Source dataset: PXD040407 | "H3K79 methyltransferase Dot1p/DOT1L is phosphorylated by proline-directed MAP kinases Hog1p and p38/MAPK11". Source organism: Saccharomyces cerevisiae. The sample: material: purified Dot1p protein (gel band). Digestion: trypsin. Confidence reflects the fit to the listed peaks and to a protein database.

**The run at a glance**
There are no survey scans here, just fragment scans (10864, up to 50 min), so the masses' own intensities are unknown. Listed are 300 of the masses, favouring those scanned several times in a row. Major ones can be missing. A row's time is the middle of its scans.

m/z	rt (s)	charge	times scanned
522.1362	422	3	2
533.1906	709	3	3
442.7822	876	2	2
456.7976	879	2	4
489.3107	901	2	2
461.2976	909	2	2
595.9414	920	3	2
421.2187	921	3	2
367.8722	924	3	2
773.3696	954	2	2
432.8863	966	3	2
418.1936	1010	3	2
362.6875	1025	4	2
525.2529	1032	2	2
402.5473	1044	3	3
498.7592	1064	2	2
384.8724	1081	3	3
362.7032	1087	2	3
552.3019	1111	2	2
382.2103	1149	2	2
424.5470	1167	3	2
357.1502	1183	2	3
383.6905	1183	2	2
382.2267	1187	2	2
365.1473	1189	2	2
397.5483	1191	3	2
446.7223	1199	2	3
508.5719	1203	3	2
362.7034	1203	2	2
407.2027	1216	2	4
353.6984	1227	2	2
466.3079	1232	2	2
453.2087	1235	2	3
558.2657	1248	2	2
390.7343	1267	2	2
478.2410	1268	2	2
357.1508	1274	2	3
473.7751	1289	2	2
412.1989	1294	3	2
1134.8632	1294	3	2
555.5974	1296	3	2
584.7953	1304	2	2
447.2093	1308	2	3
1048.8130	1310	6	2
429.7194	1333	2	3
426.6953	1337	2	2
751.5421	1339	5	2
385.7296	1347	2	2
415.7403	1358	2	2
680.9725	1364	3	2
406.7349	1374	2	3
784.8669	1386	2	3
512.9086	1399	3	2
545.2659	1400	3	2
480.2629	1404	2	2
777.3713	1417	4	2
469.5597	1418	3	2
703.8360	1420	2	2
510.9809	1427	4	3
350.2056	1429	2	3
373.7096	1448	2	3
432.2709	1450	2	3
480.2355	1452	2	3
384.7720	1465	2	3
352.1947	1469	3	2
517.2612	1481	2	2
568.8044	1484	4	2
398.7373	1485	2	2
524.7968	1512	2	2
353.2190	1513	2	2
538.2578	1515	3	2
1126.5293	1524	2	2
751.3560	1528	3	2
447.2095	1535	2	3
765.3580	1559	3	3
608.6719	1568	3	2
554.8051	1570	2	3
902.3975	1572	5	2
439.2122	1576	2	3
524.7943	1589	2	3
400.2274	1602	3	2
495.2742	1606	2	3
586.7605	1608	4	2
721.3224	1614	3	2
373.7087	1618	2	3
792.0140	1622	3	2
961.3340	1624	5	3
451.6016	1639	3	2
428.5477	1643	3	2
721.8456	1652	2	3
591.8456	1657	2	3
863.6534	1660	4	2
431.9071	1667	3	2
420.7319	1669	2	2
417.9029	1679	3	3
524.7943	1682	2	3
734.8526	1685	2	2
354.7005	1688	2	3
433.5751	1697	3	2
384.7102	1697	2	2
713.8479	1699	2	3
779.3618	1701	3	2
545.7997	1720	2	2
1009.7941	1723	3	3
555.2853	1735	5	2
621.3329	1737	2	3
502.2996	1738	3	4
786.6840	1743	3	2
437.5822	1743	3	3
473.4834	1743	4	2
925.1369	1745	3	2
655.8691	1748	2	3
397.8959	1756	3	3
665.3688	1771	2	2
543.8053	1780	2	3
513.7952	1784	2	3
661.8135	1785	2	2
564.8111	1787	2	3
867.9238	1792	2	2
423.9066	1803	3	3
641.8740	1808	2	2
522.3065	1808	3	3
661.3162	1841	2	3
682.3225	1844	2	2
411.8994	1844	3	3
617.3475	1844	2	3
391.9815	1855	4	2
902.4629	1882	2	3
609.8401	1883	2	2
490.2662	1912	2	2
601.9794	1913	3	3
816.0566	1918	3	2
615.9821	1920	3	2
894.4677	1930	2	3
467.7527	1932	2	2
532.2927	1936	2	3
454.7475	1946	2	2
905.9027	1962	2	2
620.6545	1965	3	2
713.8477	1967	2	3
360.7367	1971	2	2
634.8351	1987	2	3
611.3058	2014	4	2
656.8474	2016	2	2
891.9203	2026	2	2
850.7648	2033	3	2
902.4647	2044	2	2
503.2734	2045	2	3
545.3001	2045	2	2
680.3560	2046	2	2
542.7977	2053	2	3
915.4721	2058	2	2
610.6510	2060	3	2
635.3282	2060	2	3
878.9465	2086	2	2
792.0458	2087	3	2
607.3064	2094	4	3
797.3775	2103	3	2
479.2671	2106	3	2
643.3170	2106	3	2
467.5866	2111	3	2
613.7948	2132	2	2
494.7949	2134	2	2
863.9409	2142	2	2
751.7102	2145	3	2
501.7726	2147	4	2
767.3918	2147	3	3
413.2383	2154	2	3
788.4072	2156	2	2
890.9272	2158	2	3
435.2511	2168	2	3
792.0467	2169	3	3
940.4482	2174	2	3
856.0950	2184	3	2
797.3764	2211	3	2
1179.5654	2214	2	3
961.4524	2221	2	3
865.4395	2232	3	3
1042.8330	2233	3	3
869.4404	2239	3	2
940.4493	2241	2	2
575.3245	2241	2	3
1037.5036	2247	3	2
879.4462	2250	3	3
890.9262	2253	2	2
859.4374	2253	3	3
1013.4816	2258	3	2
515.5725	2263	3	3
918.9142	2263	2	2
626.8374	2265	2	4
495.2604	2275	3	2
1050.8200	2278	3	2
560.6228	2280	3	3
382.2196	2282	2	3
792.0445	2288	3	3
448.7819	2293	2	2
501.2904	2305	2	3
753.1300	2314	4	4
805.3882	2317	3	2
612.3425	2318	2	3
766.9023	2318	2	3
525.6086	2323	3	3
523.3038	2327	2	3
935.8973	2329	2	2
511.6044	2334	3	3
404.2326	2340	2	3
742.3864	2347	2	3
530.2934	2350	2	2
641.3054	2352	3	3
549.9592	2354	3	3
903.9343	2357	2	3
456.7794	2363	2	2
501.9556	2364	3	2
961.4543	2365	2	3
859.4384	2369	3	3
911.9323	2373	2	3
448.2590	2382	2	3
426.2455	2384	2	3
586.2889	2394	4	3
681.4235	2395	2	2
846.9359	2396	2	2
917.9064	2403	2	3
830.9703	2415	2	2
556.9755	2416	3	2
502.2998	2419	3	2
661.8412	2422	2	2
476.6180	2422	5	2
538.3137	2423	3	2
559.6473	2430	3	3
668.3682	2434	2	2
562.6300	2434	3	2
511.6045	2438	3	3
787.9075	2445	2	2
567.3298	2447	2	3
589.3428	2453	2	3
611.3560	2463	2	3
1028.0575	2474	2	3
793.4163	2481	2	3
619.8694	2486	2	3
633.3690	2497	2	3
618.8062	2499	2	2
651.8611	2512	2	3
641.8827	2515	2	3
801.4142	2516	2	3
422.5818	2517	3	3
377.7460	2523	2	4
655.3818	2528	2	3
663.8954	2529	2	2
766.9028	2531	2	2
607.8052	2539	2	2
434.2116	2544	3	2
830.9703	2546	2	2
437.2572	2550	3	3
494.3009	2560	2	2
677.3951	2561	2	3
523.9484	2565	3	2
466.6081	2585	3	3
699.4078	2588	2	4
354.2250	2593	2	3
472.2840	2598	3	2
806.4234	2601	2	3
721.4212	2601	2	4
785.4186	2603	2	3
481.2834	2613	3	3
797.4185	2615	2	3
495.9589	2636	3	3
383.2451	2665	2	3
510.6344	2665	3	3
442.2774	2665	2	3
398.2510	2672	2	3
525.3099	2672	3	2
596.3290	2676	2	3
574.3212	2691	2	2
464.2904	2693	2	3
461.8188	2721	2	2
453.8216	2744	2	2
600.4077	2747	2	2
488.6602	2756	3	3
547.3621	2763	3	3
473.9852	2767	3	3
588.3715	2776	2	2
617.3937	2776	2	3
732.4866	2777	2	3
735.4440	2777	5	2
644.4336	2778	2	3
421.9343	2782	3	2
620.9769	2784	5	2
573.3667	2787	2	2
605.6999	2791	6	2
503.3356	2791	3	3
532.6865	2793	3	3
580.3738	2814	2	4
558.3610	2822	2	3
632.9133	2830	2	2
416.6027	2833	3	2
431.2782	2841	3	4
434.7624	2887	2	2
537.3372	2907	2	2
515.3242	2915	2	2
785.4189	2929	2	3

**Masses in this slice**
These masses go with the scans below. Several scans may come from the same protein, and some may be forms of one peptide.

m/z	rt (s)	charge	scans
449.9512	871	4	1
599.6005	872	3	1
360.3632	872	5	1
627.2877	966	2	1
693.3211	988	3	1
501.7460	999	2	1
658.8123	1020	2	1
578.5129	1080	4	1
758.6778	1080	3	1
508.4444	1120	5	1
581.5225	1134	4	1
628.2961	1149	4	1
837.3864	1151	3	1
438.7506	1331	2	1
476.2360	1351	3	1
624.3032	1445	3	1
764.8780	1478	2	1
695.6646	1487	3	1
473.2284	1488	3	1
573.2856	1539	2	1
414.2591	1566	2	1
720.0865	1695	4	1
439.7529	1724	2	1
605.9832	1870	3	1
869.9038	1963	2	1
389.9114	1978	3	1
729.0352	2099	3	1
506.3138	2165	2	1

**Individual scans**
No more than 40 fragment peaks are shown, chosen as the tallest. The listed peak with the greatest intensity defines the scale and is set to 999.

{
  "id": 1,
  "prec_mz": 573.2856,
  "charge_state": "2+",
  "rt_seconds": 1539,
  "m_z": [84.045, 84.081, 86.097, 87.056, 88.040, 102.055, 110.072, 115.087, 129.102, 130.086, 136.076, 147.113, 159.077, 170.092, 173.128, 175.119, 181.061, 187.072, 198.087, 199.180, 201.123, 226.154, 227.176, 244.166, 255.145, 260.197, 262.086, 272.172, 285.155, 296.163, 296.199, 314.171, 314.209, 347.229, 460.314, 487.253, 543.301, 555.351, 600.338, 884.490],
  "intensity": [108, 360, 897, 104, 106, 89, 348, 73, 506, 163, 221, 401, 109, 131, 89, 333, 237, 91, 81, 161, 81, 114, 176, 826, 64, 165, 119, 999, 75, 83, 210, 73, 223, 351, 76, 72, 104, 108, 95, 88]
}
Proposed peptide: NM[Oxidation]GNLLQDPK
How sure: very high, 99%
Protein: Arrestin-related trafficking adapter 3 (ALY2, P47029)
Fragment matches: 84.045 Imm-Q-NH3 | 84.081 Imm-K-NH3 | 86.097 Imm-L/I | 87.056 a1 | 88.040 Imm-D | 129.102 y1-H2O | 130.086 y1-NH3 | 147.113 y1 | 198.087 b2-CH4SO | 226.154 y2-H2O | 244.166 y2 | 262.086 b2 | 285.155 int(GNL) | 487.253 y4 | 600.338 y5 | 884.490 y8

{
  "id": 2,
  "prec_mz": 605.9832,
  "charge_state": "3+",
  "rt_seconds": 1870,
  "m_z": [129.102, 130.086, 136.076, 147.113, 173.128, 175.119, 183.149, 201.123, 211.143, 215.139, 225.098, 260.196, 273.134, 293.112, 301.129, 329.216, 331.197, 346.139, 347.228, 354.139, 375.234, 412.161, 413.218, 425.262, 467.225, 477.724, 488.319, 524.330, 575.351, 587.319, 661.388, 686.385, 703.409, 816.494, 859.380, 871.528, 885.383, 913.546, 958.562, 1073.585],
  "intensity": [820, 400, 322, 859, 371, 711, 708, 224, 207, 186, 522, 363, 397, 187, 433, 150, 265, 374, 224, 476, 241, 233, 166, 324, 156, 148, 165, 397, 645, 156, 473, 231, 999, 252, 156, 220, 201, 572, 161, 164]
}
Proposed peptide: HYEISIDSPIHVLHR
How sure: high, 90%
Protein: Arrestin-related trafficking adapter 3 (ALY2, P47029)
Fragment matches: 136.076 Imm-Y | 175.119 y1 | 273.134 a2 | 301.129 b2 | 331.197 y5++ | 412.161 b3-H2O | 425.262 y3 | 524.330 y4 | 661.388 y5 | 871.528 y7 | 958.562 y8 | 1073.585 y9

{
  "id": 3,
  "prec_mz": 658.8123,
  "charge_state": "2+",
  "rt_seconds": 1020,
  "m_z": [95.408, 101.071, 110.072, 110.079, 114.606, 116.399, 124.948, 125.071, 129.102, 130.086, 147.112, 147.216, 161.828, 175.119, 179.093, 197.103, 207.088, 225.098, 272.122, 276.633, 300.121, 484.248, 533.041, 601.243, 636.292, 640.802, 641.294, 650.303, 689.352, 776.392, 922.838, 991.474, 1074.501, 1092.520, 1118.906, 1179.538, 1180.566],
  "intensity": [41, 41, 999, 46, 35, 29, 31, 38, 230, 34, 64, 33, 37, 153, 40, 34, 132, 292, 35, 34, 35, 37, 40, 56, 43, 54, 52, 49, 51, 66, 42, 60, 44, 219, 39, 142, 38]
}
Proposed peptide: HSTNTSSTPASAR
How sure: very high, 99%
Protein: Arrestin-related trafficking adapter 3 (ALY2, P47029)
Fragment matches: 110.072 Imm-H | 175.119 y1 | 197.103 a2 | 207.088 b2-H2O | 225.098 b2 | 484.248 y5-NH3 | 650.303 parent-NH3++ | 689.352 y7 | 776.392 y8 | 991.474 y10 | 1074.501 y11-H2O | 1092.520 y11 | 1179.538 y12

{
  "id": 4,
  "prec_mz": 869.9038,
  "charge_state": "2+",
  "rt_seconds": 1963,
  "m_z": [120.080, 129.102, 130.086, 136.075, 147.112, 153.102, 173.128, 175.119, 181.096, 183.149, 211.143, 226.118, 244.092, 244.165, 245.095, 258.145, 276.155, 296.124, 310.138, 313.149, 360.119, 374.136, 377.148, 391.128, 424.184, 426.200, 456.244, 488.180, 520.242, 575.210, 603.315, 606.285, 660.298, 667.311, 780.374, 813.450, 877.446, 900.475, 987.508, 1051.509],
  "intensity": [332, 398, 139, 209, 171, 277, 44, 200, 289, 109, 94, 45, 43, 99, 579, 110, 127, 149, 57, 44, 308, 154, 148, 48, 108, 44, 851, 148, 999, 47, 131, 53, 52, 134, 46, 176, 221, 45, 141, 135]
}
Proposed peptide: PM[Oxidation]DQSISSPLFPM[Oxidation]EK
How sure: very high, 98%
Protein: Arrestin-related trafficking adapter 3 (ALY2, P47029)
Fragment matches: 120.080 Imm-F | 129.102 y1-H2O | 130.086 y1-NH3 | 147.112 y1 | 181.096 b2-CH4SO | 183.149 int(PL-CO) | 211.143 int(PL) | 244.092 int(DQ) | 245.095 b2 | 258.145 y2-H2O | 276.155 y2 | 296.124 b3-CH4SO | 360.119 b3 | 374.136 int(PM[Oxidation]E) | 391.128 int(M[Oxidation]DQ) | 424.184 b4-CH4SO | 456.244 y4-CH4SO | 488.180 b4 | 520.242 y4 | 575.210 b5 | 603.315 y5-CH4SO | 667.311 y5 | 813.450 y7-CH4SO | 877.446 y7 | 900.475 y8-CH4SO | 987.508 y9-CH4SO | 1051.509 y9

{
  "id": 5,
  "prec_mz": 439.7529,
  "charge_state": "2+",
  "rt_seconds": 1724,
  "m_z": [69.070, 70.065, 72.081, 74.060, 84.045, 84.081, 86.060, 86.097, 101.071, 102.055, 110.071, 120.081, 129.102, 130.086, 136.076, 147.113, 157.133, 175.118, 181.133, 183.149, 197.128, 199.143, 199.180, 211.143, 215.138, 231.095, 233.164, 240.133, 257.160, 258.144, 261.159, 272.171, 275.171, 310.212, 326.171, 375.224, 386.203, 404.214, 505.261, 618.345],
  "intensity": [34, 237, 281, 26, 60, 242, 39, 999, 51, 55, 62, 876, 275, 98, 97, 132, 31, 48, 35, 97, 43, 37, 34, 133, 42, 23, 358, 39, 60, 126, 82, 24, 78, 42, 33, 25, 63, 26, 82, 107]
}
Proposed peptide: FLLTEQK
How sure: very high, 99%
Protein: Arrestin-related trafficking adapter 3 (ALY2, P47029)
Fragment matches: 74.060 Imm-T | 84.045 Imm-E-H2O | 84.081 Imm-K-NH3 | 86.097 Imm-L/I | 101.071 Imm-Q | 102.055 Imm-E | 120.081 Imm-F | 129.102 y1-H2O | 130.086 y1-NH3 | 147.113 y1 | 197.128 int(LT-H2O) | 215.138 int(LT) | 231.095 int(TE) | 233.164 a2 | 257.160 y2-H2O | 258.144 y2-NH3 | 261.159 b2 | 275.171 y2 | 386.203 y3-H2O | 404.214 y3 | 505.261 y4 | 618.345 y5

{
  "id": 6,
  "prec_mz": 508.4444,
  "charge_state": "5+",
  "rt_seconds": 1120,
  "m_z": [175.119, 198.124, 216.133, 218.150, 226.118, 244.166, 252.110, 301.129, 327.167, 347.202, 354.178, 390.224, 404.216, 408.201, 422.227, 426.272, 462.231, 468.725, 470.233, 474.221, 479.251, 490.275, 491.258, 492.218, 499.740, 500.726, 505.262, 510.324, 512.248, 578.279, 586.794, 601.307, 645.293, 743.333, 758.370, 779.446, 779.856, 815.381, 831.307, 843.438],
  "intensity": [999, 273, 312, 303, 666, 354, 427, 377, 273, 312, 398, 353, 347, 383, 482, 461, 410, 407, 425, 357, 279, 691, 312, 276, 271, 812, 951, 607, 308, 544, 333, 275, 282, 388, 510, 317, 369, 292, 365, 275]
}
Proposed peptide: SKYHNHFHHNQQHPQQPM[Oxidation]VK
How sure: low, 60%
Protein: RNA-binding protein SRO9 (SRO9, P25567), if the peptide is right
Fragment matches: 198.124 b2-H2O | 216.133 b2 | 390.224 y7-CH4SO++ | 422.227 y7++ | 426.272 y4-CH4SO | 490.275 y4 | 601.307 y5-NH3 | 779.856 b12++ | 843.438 y7

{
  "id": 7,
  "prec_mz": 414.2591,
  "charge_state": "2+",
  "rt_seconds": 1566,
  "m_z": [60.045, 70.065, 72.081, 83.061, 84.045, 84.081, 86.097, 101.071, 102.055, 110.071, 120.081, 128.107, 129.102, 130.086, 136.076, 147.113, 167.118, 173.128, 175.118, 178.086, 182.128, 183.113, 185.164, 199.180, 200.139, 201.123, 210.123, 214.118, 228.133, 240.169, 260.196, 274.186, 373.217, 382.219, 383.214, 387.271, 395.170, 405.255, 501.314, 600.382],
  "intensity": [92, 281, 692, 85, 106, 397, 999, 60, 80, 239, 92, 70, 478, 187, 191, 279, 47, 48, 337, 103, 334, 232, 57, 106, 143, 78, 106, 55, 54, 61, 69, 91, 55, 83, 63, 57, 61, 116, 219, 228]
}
Proposed peptide: QVVNIVR
How sure: very high, 99%
Protein: Arrestin-related trafficking adapter 3 (ALY2, P47029)
Fragment matches: 72.081 Imm-V | 84.045 Imm-Q-NH3 | 86.097 Imm-L/I | 101.071 a1 | 175.118 y1 | 200.139 a2 | 210.123 b2-H2O | 214.118 int(VN) | 228.133 b2 | 274.186 y2 | 387.271 y3 | 405.255 parent-H2O++ | 501.314 y4 | 600.382 y5

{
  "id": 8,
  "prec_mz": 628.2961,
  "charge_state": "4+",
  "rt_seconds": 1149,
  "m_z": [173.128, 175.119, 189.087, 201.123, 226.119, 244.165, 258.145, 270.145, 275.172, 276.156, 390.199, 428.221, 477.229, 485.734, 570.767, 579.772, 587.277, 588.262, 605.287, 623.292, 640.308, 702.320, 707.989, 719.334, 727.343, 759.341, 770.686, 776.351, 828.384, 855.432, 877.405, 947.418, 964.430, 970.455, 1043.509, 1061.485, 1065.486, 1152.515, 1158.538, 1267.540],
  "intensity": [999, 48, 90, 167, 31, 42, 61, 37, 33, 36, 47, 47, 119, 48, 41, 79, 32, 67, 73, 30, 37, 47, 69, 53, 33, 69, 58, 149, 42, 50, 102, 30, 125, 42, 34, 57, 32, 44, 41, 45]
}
Proposed peptide: SLSTPQREESKDSTSTGNQSNEK
How sure: very high, 99%
Protein: Arrestin-related trafficking adapter 3 (ALY2, P47029)
Fragment matches: 173.128 a2 | 189.087 int(ST) | 201.123 b2 | 226.119 int(PQ) | 258.145 y2-H2O | 270.145 b3-H2O | 276.156 y2 | 390.199 y3 | 477.229 y4 | 587.277 y5-H2O | 588.262 y5-NH3 | 605.287 y5 | 640.308 int(PQREE) | 707.989 y19+++ | 719.334 y6 | 770.686 y21+++ | 776.351 y7 | 877.405 y8 | 947.418 y9-NH3 | 964.430 y9 | 1061.485 y19++ | 1065.486 y10 | 1152.515 y11 | 1267.540 y12

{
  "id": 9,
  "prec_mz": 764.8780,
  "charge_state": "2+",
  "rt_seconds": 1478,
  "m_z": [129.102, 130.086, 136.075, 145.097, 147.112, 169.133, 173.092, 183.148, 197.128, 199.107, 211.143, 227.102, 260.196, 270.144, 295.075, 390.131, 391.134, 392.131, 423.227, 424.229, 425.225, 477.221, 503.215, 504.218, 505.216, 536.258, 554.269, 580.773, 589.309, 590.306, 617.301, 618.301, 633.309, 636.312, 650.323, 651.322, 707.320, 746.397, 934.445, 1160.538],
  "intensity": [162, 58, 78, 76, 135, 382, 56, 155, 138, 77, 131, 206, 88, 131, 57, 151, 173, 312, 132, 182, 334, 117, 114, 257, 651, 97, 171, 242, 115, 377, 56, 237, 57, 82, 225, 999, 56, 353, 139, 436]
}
Proposed peptide: TAPVPEVQEQESSK
How sure: high, 90%
Protein: RNA-binding protein SRO9 (SRO9, P25567)
Fragment matches: 129.102 y1-H2O | 130.086 y1-NH3 | 145.097 a2 | 147.112 y1 | 173.092 b2 | 270.144 b3 | 580.773 y10++ | 707.320 y6 | 934.445 y8 | 1160.538 y10

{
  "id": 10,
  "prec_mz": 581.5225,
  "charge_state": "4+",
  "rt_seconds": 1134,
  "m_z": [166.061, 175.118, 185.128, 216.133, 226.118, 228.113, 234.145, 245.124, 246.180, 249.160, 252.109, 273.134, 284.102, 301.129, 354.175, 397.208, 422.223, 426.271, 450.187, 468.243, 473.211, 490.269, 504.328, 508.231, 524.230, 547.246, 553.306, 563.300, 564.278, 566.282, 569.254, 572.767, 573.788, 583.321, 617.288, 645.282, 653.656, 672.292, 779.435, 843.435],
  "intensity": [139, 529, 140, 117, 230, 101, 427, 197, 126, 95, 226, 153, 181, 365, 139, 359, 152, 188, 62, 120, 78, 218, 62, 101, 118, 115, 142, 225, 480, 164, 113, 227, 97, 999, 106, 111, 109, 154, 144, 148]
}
Proposed peptide: YHNHFHHNQQHPQQPM[Oxidation]VK
How sure: high, 90%
Protein: RNA-binding protein SRO9 (SRO9, P25567)
Fragment matches: 246.180 y2 | 273.134 a2 | 301.129 b2 | 422.223 y7++ | 426.271 y4-CH4SO | 490.269 y4 | 569.254 b13+++ | 672.292 b10++ | 779.435 y7-CH4SO | 843.435 y7

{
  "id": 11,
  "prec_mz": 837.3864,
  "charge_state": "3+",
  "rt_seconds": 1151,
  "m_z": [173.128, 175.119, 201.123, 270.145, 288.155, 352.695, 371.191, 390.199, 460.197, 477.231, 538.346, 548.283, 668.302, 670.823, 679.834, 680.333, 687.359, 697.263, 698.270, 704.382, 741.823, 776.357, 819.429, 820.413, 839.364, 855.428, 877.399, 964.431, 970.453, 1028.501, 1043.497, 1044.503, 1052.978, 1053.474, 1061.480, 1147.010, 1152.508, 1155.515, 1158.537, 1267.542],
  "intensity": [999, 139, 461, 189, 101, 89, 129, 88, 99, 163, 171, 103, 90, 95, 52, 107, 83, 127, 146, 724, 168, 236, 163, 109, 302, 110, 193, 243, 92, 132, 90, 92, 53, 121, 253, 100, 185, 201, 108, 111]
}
The same neutral mass as scan 8, at another charge and at about the same time. Shared peaks include scan 8's y3, y4, y7, y8, y9, y11, y12 and y19++.
Proposed peptide: SLSTPQREESKDSTSTGNQSNEK
How sure: high, 90%
Protein: Arrestin-related trafficking adapter 3 (ALY2, P47029)
Fragment matches: 173.128 a2 | 201.123 b2 | 270.145 b3-H2O | 288.155 b3 | 371.191 b4-H2O | 390.199 y3 | 460.197 y4-NH3 | 477.231 y4 | 670.823 b12-H2O++ | 679.834 b12++ | 741.823 y14++ | 776.357 y7 | 877.399 y8 | 964.431 y9 | 1028.501 b9 | 1052.978 y19-NH3++ | 1053.474 y19-NH3++ M+1 | 1061.480 y19++ | 1147.010 y21-NH3++ | 1152.508 y11 | 1155.515 y21++ | 1267.542 y12

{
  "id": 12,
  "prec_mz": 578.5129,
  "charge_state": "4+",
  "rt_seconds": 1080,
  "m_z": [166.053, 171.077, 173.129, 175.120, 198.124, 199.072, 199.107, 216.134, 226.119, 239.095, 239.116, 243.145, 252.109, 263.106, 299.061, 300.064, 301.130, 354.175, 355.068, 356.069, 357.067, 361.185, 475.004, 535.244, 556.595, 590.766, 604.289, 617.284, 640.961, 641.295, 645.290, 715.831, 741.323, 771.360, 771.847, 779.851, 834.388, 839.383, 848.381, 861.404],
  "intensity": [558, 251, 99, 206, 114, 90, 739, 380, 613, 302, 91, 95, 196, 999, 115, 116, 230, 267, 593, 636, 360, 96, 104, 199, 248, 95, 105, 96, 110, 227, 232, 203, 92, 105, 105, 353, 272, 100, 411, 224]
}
Proposed peptide: SKYHNHFHHNQQHPQQPM[Oxidation]
How sure: high, 85%
Protein: RNA-binding protein SRO9 (SRO9, P25567)
Fragment matches: 166.053 y1 | 198.124 b2-H2O | 199.107 b2-NH3 | 216.134 b2 | 263.106 y2 | 354.175 int(PQQ) | 361.185 b3-H2O | 640.961 b15+++ | 641.295 b15+++ M+1 | 715.831 b11++ | 779.851 b12++ | 839.383 b13-H2O++ | 848.381 b13++

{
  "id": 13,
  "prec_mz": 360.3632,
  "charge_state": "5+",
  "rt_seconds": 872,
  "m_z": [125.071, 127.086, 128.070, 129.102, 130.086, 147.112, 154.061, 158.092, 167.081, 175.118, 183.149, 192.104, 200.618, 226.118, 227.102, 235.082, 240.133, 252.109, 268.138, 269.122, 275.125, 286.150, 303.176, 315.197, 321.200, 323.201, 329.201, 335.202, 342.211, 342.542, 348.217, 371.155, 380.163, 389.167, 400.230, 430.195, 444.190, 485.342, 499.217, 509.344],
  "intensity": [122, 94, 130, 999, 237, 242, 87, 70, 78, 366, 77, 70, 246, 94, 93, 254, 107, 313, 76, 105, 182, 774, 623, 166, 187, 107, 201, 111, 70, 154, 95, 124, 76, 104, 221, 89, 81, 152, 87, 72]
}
Proposed peptide: NHHHSHHHNSN[Deamidated]GPQR picked at isotope +1
How sure: moderate, 65%
Not ruled out: NHHHSHHHN[Deamidated]SNGPQR picked at isotope +1, very low, 20%
Protein: RNA-binding protein SRO9 (SRO9, P25567)
Fragment matches (best match): 158.092 y1-NH3 | 175.118 y1 | 192.104 y3-NH3++ | 200.618 y3++ | 226.118 int(PQ) | 235.082 b2-NH3 | 252.109 b2 | 275.125 int(HH) | 286.150 y2-NH3 | 303.176 y2 | 371.155 b3-H2O | 380.163 b9+++ | 389.167 b3 | 400.230 y3 | 444.190 b7++ | 499.217 int(HHHS)

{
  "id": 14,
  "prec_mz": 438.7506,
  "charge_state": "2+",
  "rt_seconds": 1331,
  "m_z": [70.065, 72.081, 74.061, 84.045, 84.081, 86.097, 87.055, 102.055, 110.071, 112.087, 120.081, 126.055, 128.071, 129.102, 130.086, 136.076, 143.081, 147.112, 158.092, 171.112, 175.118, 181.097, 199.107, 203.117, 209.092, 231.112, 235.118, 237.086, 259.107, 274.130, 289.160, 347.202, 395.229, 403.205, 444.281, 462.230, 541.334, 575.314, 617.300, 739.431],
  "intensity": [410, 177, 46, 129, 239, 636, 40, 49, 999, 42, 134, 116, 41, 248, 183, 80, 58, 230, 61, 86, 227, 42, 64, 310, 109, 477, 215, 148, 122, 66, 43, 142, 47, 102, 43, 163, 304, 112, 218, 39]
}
Proposed peptide: HPTPPSLK
How sure: very high, 99%
Protein: Arrestin-related trafficking adapter 3 (ALY2, P47029)
Fragment matches: 70.065 Imm-P | 74.061 Imm-T | 84.081 Imm-K-NH3 | 86.097 Imm-L/I | 110.071 Imm-H | 129.102 y1-H2O | 130.086 y1-NH3 | 147.112 y1 | 171.112 int(PT-CO) | 181.097 int(PT-H2O) | 199.107 int(PT) | 235.118 b2 | 395.229 int(PPSL) | 444.281 y4 | 541.334 y5 | 617.300 b6 | 739.431 y7

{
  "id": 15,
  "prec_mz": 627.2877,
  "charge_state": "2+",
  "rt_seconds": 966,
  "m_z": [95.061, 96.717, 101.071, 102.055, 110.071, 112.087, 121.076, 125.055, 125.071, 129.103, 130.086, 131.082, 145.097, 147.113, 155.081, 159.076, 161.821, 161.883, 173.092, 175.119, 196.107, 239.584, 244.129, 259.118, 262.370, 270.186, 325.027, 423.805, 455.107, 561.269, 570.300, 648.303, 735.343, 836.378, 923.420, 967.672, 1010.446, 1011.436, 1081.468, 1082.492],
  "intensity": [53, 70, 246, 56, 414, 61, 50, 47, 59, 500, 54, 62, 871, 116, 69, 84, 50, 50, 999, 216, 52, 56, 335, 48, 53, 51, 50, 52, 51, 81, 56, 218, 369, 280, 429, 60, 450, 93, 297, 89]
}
Proposed peptide: TAASSTSSSNANR
How sure: very high, 99%
Protein: RNA-binding protein SRO9 (SRO9, P25567)
Fragment matches: 112.087 Imm-R-NH3 | 131.082 int(AS-CO) | 145.097 a2 | 155.081 b2-H2O | 159.076 int(AS) | 173.092 b2 | 175.119 y1 | 244.129 b3 | 561.269 y5 | 648.303 y6 | 735.343 y7 | 836.378 y8 | 923.420 y9 | 1010.446 y10 | 1081.468 y11

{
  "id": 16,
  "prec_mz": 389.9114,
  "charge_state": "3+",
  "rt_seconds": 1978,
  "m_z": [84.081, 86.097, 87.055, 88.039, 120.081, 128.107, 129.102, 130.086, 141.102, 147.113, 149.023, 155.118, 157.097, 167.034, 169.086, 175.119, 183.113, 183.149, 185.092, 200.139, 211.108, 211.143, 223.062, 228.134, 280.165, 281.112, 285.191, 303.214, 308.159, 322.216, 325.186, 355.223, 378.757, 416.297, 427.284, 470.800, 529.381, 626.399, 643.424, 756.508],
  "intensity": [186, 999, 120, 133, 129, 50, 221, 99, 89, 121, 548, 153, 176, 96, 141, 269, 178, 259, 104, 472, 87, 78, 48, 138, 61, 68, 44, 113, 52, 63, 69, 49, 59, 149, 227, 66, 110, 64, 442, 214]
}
Proposed peptide: NLSPINLLKR
How sure: very high, 99%
Protein: Arrestin-related trafficking adapter 3 (ALY2, P47029)
Fragment matches: 84.081 Imm-K-NH3 | 86.097 Imm-L/I | 87.055 a1 | 157.097 int(SP-CO) | 175.119 y1 | 183.149 int(PI-CO) | 185.092 int(SP) | 200.139 a2 | 211.108 b2-NH3 | 211.143 int(PI) | 228.134 b2 | 285.191 y7+++ | 303.214 y2 | 322.216 y5++ | 325.186 int(PIN) | 378.757 y6++ | 416.297 y3 | 427.284 y7++ | 470.800 y8++ | 529.381 y4 | 626.399 y5-NH3 | 643.424 y5 | 756.508 y6

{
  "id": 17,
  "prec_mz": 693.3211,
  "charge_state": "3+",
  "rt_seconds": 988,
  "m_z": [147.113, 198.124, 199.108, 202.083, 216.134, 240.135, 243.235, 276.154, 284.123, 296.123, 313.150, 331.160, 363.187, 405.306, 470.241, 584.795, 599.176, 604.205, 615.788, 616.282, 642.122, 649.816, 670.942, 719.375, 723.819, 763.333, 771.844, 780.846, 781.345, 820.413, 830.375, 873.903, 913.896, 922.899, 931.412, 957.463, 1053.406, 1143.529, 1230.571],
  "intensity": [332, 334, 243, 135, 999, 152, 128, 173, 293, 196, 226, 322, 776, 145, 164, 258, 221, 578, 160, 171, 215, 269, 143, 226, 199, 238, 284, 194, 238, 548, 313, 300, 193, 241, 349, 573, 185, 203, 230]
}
Proposed peptide: SKDSVNSESADHTNNKSEK picked at isotope +1
How sure: very high, 99%
Protein: Adenylate cyclase (CYR1, P08678)
Fragment matches: 147.113 y1 | 198.124 b2-H2O | 199.108 b2-NH3 | 202.083 int(NS) | 216.134 b2 | 276.154 y2 | 313.150 b3-H2O | 331.160 b3 | 363.187 y3 | 470.241 y8-H2O++ | 615.788 y11++ | 719.375 y6 | 723.819 y13++ | 771.844 y14-H2O++ | 780.846 y14++ | 781.345 y14++ M+1 | 820.413 y7 | 830.375 y15++ | 873.903 y16++ | 922.899 y17-NH3++ | 931.412 y17++ | 957.463 y8 | 1143.529 y10 | 1230.571 y11

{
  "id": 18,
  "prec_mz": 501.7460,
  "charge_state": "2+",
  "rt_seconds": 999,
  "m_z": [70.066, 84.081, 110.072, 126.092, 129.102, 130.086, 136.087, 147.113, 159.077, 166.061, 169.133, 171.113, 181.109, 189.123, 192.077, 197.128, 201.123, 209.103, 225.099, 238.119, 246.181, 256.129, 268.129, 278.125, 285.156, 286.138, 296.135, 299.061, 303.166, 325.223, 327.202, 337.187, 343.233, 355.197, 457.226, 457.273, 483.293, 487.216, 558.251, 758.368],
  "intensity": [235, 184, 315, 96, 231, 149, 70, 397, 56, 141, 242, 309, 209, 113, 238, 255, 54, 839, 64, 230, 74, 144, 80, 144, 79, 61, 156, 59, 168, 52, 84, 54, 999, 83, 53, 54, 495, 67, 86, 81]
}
Proposed peptide: NIGPDNASSK
How sure: very low, 35%
Protein: Autophagy-related protein 2 (ATG2, P53855), if the peptide is right
Fragment matches: 70.066 Imm-P | 84.081 Imm-K-NH3 | 129.102 y1-H2O | 130.086 y1-NH3 | 147.113 y1 | 268.129 b3-NH3 | 285.156 b3 | 303.166 y3-H2O

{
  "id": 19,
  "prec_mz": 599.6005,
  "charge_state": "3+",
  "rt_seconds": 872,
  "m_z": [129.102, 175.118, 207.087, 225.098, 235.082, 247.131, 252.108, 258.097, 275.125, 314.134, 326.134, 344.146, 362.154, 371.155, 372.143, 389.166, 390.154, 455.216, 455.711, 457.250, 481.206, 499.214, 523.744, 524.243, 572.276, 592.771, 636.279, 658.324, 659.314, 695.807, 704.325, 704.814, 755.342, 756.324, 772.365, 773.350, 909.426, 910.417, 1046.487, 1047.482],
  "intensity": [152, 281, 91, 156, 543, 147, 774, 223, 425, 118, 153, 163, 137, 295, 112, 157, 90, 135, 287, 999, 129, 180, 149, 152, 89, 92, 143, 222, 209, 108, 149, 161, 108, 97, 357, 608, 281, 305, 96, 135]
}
Proposed peptide: NHHHSHHHNSN[Deamidated]GPQR
How sure: very high, 98%
Protein: RNA-binding protein SRO9 (SRO9, P25567)
Fragment matches: 175.118 y1 | 207.087 int(HS-H2O) | 225.098 int(HS) | 235.082 b2-NH3 | 247.131 int(HH-CO) | 252.108 b2 | 275.125 int(HH) | 344.146 int(HHS-H2O) | 362.154 int(HHS) | 371.155 b3-H2O | 372.143 b3-NH3 | 389.166 b3 | 455.711 y8++ | 457.250 y4 | 499.214 int(HHHS) | 524.243 y9++ | 572.276 y5 | 592.771 y10++ | 636.279 y11++ | 659.314 y6 | 695.807 y12-H2O++ | 704.814 y12++ | 755.342 y7-H2O | 756.324 y7-NH3 | 773.350 y7 | 910.417 y8 | 1047.482 y9

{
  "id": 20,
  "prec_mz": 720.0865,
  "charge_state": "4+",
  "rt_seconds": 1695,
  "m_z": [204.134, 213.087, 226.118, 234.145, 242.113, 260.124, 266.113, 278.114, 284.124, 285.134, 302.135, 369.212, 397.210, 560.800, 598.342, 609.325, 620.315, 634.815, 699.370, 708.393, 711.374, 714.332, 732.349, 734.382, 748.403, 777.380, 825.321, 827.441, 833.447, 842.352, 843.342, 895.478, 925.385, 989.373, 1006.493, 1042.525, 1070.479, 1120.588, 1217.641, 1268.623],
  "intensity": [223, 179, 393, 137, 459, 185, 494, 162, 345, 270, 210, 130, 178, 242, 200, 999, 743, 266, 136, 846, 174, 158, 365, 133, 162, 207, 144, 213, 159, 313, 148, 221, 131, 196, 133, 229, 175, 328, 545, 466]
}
Proposed peptide: FHNSNNAGM[Oxidation]PQNQGFPPQFKPYQGR
How sure: high, 90%
Protein: RNA-binding protein SRO9 (SRO9, P25567)
Fragment matches: 285.134 b2 | 560.800 y9++ | 609.325 y10++ | 620.315 y5 | 711.374 y12++ | 748.403 y6 | 825.321 b8-NH3 | 842.352 b8 | 895.478 y7 | 925.385 b9-CH4SO | 1120.588 y9 | 1217.641 y10

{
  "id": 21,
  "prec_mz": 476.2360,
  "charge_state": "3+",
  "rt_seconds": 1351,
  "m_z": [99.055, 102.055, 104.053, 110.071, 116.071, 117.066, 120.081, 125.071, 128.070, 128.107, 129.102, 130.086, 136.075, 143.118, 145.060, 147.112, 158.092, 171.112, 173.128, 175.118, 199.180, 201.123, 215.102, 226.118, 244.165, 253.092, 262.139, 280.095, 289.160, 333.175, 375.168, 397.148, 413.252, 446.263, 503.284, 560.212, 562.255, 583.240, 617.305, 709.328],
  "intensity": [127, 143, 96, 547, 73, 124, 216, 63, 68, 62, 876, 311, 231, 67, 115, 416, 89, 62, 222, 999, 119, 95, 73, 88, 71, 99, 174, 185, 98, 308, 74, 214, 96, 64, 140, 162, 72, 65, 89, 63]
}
Proposed peptide: GSSVHDINNGIADK
How sure: very high, 99%
Protein: Adenylate cyclase (CYR1, P08678)
Fragment matches: 110.071 Imm-H | 117.066 a2 | 129.102 y1-H2O | 130.086 y1-NH3 | 145.060 b2 | 147.112 y1 | 262.139 y2 | 333.175 y3 | 446.263 y4 | 503.284 y5 | 583.240 b6

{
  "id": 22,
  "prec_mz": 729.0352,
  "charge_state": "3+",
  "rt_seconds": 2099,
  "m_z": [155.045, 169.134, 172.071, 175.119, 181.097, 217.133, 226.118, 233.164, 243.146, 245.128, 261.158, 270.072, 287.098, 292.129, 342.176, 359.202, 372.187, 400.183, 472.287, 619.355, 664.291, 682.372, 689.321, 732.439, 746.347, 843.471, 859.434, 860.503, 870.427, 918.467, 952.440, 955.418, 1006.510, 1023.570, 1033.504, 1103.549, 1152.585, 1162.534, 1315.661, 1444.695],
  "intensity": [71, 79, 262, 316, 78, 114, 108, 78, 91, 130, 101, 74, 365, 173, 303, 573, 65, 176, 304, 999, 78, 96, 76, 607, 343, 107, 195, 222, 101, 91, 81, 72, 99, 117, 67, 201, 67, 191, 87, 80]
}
Proposed peptide: NGDLVNKEYEYQIFIPSR
How sure: very high, 99%
Protein: Arrestin-related trafficking adapter 3 (ALY2, P47029)
Fragment matches: 155.045 b2-NH3 | 172.071 b2 | 175.119 y1 | 233.164 int(IF-CO) | 243.146 int(NK) | 245.128 y2-NH3 | 261.158 int(IF) | 270.072 b3-NH3 | 287.098 b3 | 292.129 int(YQ) | 342.176 y3-NH3 | 359.202 y3 | 372.187 a4 | 400.183 b4 | 472.287 y4 | 619.355 y5 | 732.439 y6 | 843.471 y7-NH3 | 860.503 y7 | 870.427 b8 | 1023.570 y8 | 1033.504 b9 | 1152.585 y9 | 1162.534 b10 | 1315.661 y10 | 1444.695 y11

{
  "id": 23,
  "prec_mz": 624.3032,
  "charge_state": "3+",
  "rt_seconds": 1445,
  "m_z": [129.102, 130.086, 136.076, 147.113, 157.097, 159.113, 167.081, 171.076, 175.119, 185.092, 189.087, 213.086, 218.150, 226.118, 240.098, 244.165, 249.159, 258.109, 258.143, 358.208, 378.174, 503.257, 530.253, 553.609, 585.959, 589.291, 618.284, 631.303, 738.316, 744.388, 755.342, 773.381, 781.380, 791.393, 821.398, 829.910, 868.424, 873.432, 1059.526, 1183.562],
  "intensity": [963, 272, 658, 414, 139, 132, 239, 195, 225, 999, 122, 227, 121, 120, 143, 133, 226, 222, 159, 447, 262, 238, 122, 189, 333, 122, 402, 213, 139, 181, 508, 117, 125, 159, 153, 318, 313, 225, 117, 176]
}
Proposed peptide: DPPSYKDTVLHDNNQK
How sure: very high, 99%
Protein: Arrestin-related trafficking adapter 3 (ALY2, P47029)
Fragment matches: 129.102 y1-H2O | 130.086 y1-NH3 | 136.076 Imm-Y | 147.113 y1 | 185.092 a2 | 213.086 b2 | 258.143 y2-NH3 | 378.174 y6++ | 503.257 y4 | 553.609 y14+++ | 585.959 y15+++ | 618.284 y5 | 738.316 y6-NH3 | 755.342 y6 | 781.380 y13++ | 821.398 y14-NH3++ | 829.910 y14++ | 868.424 y7 | 1183.562 y10

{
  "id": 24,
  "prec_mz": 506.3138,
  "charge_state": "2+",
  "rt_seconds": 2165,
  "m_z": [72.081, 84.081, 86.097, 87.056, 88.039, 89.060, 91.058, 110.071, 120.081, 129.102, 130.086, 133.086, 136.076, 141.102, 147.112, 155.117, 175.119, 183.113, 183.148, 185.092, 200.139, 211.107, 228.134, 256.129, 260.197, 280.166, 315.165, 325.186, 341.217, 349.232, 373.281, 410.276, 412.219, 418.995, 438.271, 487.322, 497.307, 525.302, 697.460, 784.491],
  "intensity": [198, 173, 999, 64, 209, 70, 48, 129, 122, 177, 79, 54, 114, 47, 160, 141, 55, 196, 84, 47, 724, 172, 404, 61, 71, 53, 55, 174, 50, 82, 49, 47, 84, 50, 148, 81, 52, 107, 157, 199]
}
Compared with scan 16, the neutral mass is about 156.10 Da lighter. Shared peaks include scan 16's b2. Shifted by that mass, divided by the ion's charge: scan 16's y2 to 147.112 (y1 here), y3 to 260.197 (y2 here), y4 to 373.281 (y3 here), y5 to 487.322 (y4 here), y7++ to 349.232 (y6++ here).
Proposed peptide: NLSPINLLK
How sure: very high, 99%
Protein: Arrestin-related trafficking adapter 3 (ALY2, P47029)
Fragment matches: 84.081 Imm-K-NH3 | 86.097 Imm-L/I | 87.056 a1 | 129.102 y1-H2O | 130.086 y1-NH3 | 147.112 y1 | 185.092 int(SP) | 200.139 a2 | 211.107 b2-NH3 | 228.134 b2 | 260.197 y2 | 315.165 b3 | 325.186 int(PIN) | 341.217 int(INL) | 349.232 y6++ | 373.281 y3 | 412.219 b4 | 438.271 int(PINL) | 487.322 y4 | 497.307 parent-H2O++ | 525.302 b5 | 697.460 y6 | 784.491 y7

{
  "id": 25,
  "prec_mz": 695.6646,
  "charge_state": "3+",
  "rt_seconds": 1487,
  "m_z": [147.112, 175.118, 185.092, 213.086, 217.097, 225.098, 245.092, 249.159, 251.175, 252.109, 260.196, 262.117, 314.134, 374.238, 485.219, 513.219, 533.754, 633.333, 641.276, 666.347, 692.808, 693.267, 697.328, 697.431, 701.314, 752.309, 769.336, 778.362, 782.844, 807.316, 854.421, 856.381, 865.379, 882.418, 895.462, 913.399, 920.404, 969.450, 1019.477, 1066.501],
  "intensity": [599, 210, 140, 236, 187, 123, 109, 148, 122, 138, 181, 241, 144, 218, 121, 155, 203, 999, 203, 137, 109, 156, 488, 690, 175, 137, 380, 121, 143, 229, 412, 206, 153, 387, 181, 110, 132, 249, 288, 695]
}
Proposed peptide: FNNHQQLHPDTSYENIK
How sure: very high, 99%
Protein: Arrestin-related trafficking adapter 3 (ALY2, P47029)
Fragment matches: 147.112 y1 | 185.092 int(PD-CO) | 213.086 int(PD) | 245.092 b2-NH3 | 252.109 int(NH) | 260.196 y2 | 262.117 b2 | 314.134 int(PDT) | 374.238 y3 | 513.219 b4 | 533.754 y9++ | 641.276 b5 | 666.347 y5 | 693.267 int(PDTSYE) | 701.314 b12-H2O++ | 752.309 b6-NH3 | 769.336 b6 | 782.844 b13-H2O++ | 854.421 y7 | 856.381 b14++ | 882.418 b7 | 913.399 b15++ | 969.450 y8 | 1019.477 b8 | 1066.501 y9

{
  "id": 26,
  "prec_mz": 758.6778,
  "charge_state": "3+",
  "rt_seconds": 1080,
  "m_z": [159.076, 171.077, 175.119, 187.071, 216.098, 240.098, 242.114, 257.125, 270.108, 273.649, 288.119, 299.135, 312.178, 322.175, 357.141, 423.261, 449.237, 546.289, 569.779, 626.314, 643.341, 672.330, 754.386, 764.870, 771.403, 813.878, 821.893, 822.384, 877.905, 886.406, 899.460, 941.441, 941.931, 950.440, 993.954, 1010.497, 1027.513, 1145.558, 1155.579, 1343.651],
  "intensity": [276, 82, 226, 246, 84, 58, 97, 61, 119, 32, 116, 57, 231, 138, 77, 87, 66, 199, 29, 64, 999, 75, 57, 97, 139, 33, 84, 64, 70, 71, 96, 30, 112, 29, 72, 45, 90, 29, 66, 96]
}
Proposed peptide: DATSQENGQSTQQQQPPHHR
How sure: very high, 99%
Protein: RNA-binding protein SRO9 (SRO9, P25567)
Fragment matches: 159.076 a2 | 175.119 y1 | 187.071 b2 | 216.098 int(SQ) | 257.125 int(QQ) | 270.108 b3-H2O | 273.649 y4++ | 288.119 b3 | 312.178 y2 | 322.175 y5++ | 357.141 b4-H2O | 449.237 y3 | 546.289 y4 | 569.779 y9-NH3++ | 626.314 y5-NH3 | 643.341 y5 | 672.330 y11++ | 764.870 y13++ | 771.403 y6 | 821.893 y14++ | 877.905 y15-NH3++ | 886.406 y15++ | 899.460 y7 | 941.441 y16-H2O++ | 941.931 y16-NH3++ | 950.440 y16++ | 993.954 y17++ | 1010.497 y8-NH3 | 1027.513 y8 | 1155.579 y9 | 1343.651 y11

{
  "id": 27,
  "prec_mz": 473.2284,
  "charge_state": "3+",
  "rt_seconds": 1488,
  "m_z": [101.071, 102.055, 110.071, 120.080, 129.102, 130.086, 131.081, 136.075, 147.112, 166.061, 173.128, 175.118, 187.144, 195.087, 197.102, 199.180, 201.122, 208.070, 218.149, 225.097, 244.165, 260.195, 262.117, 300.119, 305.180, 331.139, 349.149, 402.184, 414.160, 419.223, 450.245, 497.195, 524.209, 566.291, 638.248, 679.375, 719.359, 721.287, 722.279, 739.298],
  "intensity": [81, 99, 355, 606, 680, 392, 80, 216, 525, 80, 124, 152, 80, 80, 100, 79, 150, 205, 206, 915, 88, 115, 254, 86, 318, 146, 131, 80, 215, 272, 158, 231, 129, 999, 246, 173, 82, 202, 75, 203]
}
Proposed peptide: SHPSDNTIFNSAK
How sure: very high, 99%
Protein: Arrestin-related trafficking adapter 3 (ALY2, P47029)
Fragment matches: 110.071 Imm-H | 120.080 Imm-F | 129.102 y1-H2O | 130.086 y1-NH3 | 147.112 y1 | 197.102 a2 | 201.122 y2-NH3 | 218.149 y2 | 225.097 b2 | 262.117 int(FN) | 300.119 int(PSD) | 305.180 y3 | 331.139 int(FNS-H2O) | 349.149 int(FNS) | 414.160 int(PSDN) | 419.223 y4 | 524.209 b5 | 566.291 y5 | 638.248 b6 | 679.375 y6 | 721.287 b7-H2O | 739.298 b7

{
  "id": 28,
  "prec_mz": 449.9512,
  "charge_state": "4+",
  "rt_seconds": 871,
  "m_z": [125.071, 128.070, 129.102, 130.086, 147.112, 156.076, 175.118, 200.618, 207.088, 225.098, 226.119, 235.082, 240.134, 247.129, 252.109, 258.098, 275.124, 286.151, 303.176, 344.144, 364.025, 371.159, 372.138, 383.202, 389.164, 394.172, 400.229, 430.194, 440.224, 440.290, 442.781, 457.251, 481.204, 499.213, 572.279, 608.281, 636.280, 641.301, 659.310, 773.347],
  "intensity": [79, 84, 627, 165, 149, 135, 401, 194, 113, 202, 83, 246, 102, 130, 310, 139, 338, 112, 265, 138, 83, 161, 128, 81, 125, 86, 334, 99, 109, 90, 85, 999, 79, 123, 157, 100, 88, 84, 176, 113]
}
The same neutral mass as scan 19, at another charge and at about the same time. The peaks in common include scan 19's b2, b3, y1, y4, y5, y6, y7 and y11++.
Proposed peptide: NHHHSHHHNSN[Deamidated]GPQR
How sure: very high, 99%
Protein: RNA-binding protein SRO9 (SRO9, P25567)
Fragment matches: 175.118 y1 | 200.618 y3++ | 207.088 int(HS-H2O) | 225.098 int(HS) | 226.119 int(PQ) | 235.082 b2-NH3 | 247.129 int(HH-CO) | 252.109 b2 | 275.124 int(HH) | 286.151 y2-NH3 | 303.176 y2 | 371.159 b3-H2O | 372.138 b3-NH3 | 383.202 y3-NH3 | 389.164 b3 | 400.229 y3 | 440.224 y4-NH3 | 457.251 y4 | 499.213 int(HHHS) | 572.279 y5 | 636.280 y11++ | 641.301 y6-H2O | 659.310 y6 | 773.347 y7

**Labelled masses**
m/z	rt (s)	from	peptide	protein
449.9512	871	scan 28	NHHHSHHHNSN[Deamidated]GPQR	SRO9
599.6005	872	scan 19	NHHHSHHHNSN[Deamidated]GPQR	SRO9
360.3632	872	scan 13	NHHHSHHHNSN[Deamidated]GPQR picked at isotope +1 (uncertain)	SRO9
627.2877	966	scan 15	TAASSTSSSNANR	SRO9
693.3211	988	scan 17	SKDSVNSESADHTNNKSEK picked at isotope +1	CYR1
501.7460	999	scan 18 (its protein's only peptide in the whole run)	NIGPDNASSK (only a guess)	ATG2, if the peptide is right (rests on one peptide)
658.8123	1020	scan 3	HSTNTSSTPASAR	ALY2
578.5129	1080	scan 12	SKYHNHFHHNQQHPQQPM[Oxidation]	SRO9
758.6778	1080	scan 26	DATSQENGQSTQQQQPPHHR	SRO9
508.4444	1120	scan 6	SKYHNHFHHNQQHPQQPM[Oxidation]VK (uncertain)	SRO9, if the peptide is right
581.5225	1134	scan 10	YHNHFHHNQQHPQQPM[Oxidation]VK	SRO9
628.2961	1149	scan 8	SLSTPQREESKDSTSTGNQSNEK	ALY2
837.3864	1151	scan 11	SLSTPQREESKDSTSTGNQSNEK	ALY2
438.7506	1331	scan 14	HPTPPSLK	ALY2
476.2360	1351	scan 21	GSSVHDINNGIADK	CYR1
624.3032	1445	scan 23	DPPSYKDTVLHDNNQK	ALY2
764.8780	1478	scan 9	TAPVPEVQEQESSK	SRO9
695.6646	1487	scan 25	FNNHQQLHPDTSYENIK	ALY2
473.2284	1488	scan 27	SHPSDNTIFNSAK	ALY2
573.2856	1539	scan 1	NM[Oxidation]GNLLQDPK	ALY2
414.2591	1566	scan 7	QVVNIVR	ALY2
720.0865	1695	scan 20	FHNSNNAGM[Oxidation]PQNQGFPPQFKPYQGR	SRO9
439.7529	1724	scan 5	FLLTEQK	ALY2
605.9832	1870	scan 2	HYEISIDSPIHVLHR	ALY2
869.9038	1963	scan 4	PM[Oxidation]DQSISSPLFPM[Oxidation]EK	ALY2
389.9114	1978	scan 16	NLSPINLLKR	ALY2
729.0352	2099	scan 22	NGDLVNKEYEYQIFIPSR	ALY2
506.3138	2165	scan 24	NLSPINLLK	ALY2

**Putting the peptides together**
- Scans 1, 2, 3, 4, 5, 7, 8, 11, 14, 16, 22, 23, 24, 25 and 27: 14 peptides of Arrestin-related trafficking adapter 3 (ALY2, P47029). These scans cover residues 2-16, 211-220, 335-341, 424-430, 448-492, 513-527, 617-629, 699-714, 721-728, 774-796 and 877-889 of its 1046 residues.
- Scans 9, 10, 12, 13, 15, 19, 20, 26 and 28: 7 peptides of RNA-binding protein SRO9 (SRO9, P25567). These scans cover residues 12-25, 114-126, 157-191, 194-218 and 228-247 of its 434 residues. Scan 6 may belong here too.
- Scans 17 and 21: 2 peptides of Adenylate cyclase (CYR1, P08678). These scans cover residues 239-252 and 330-348 of its 2026 residues.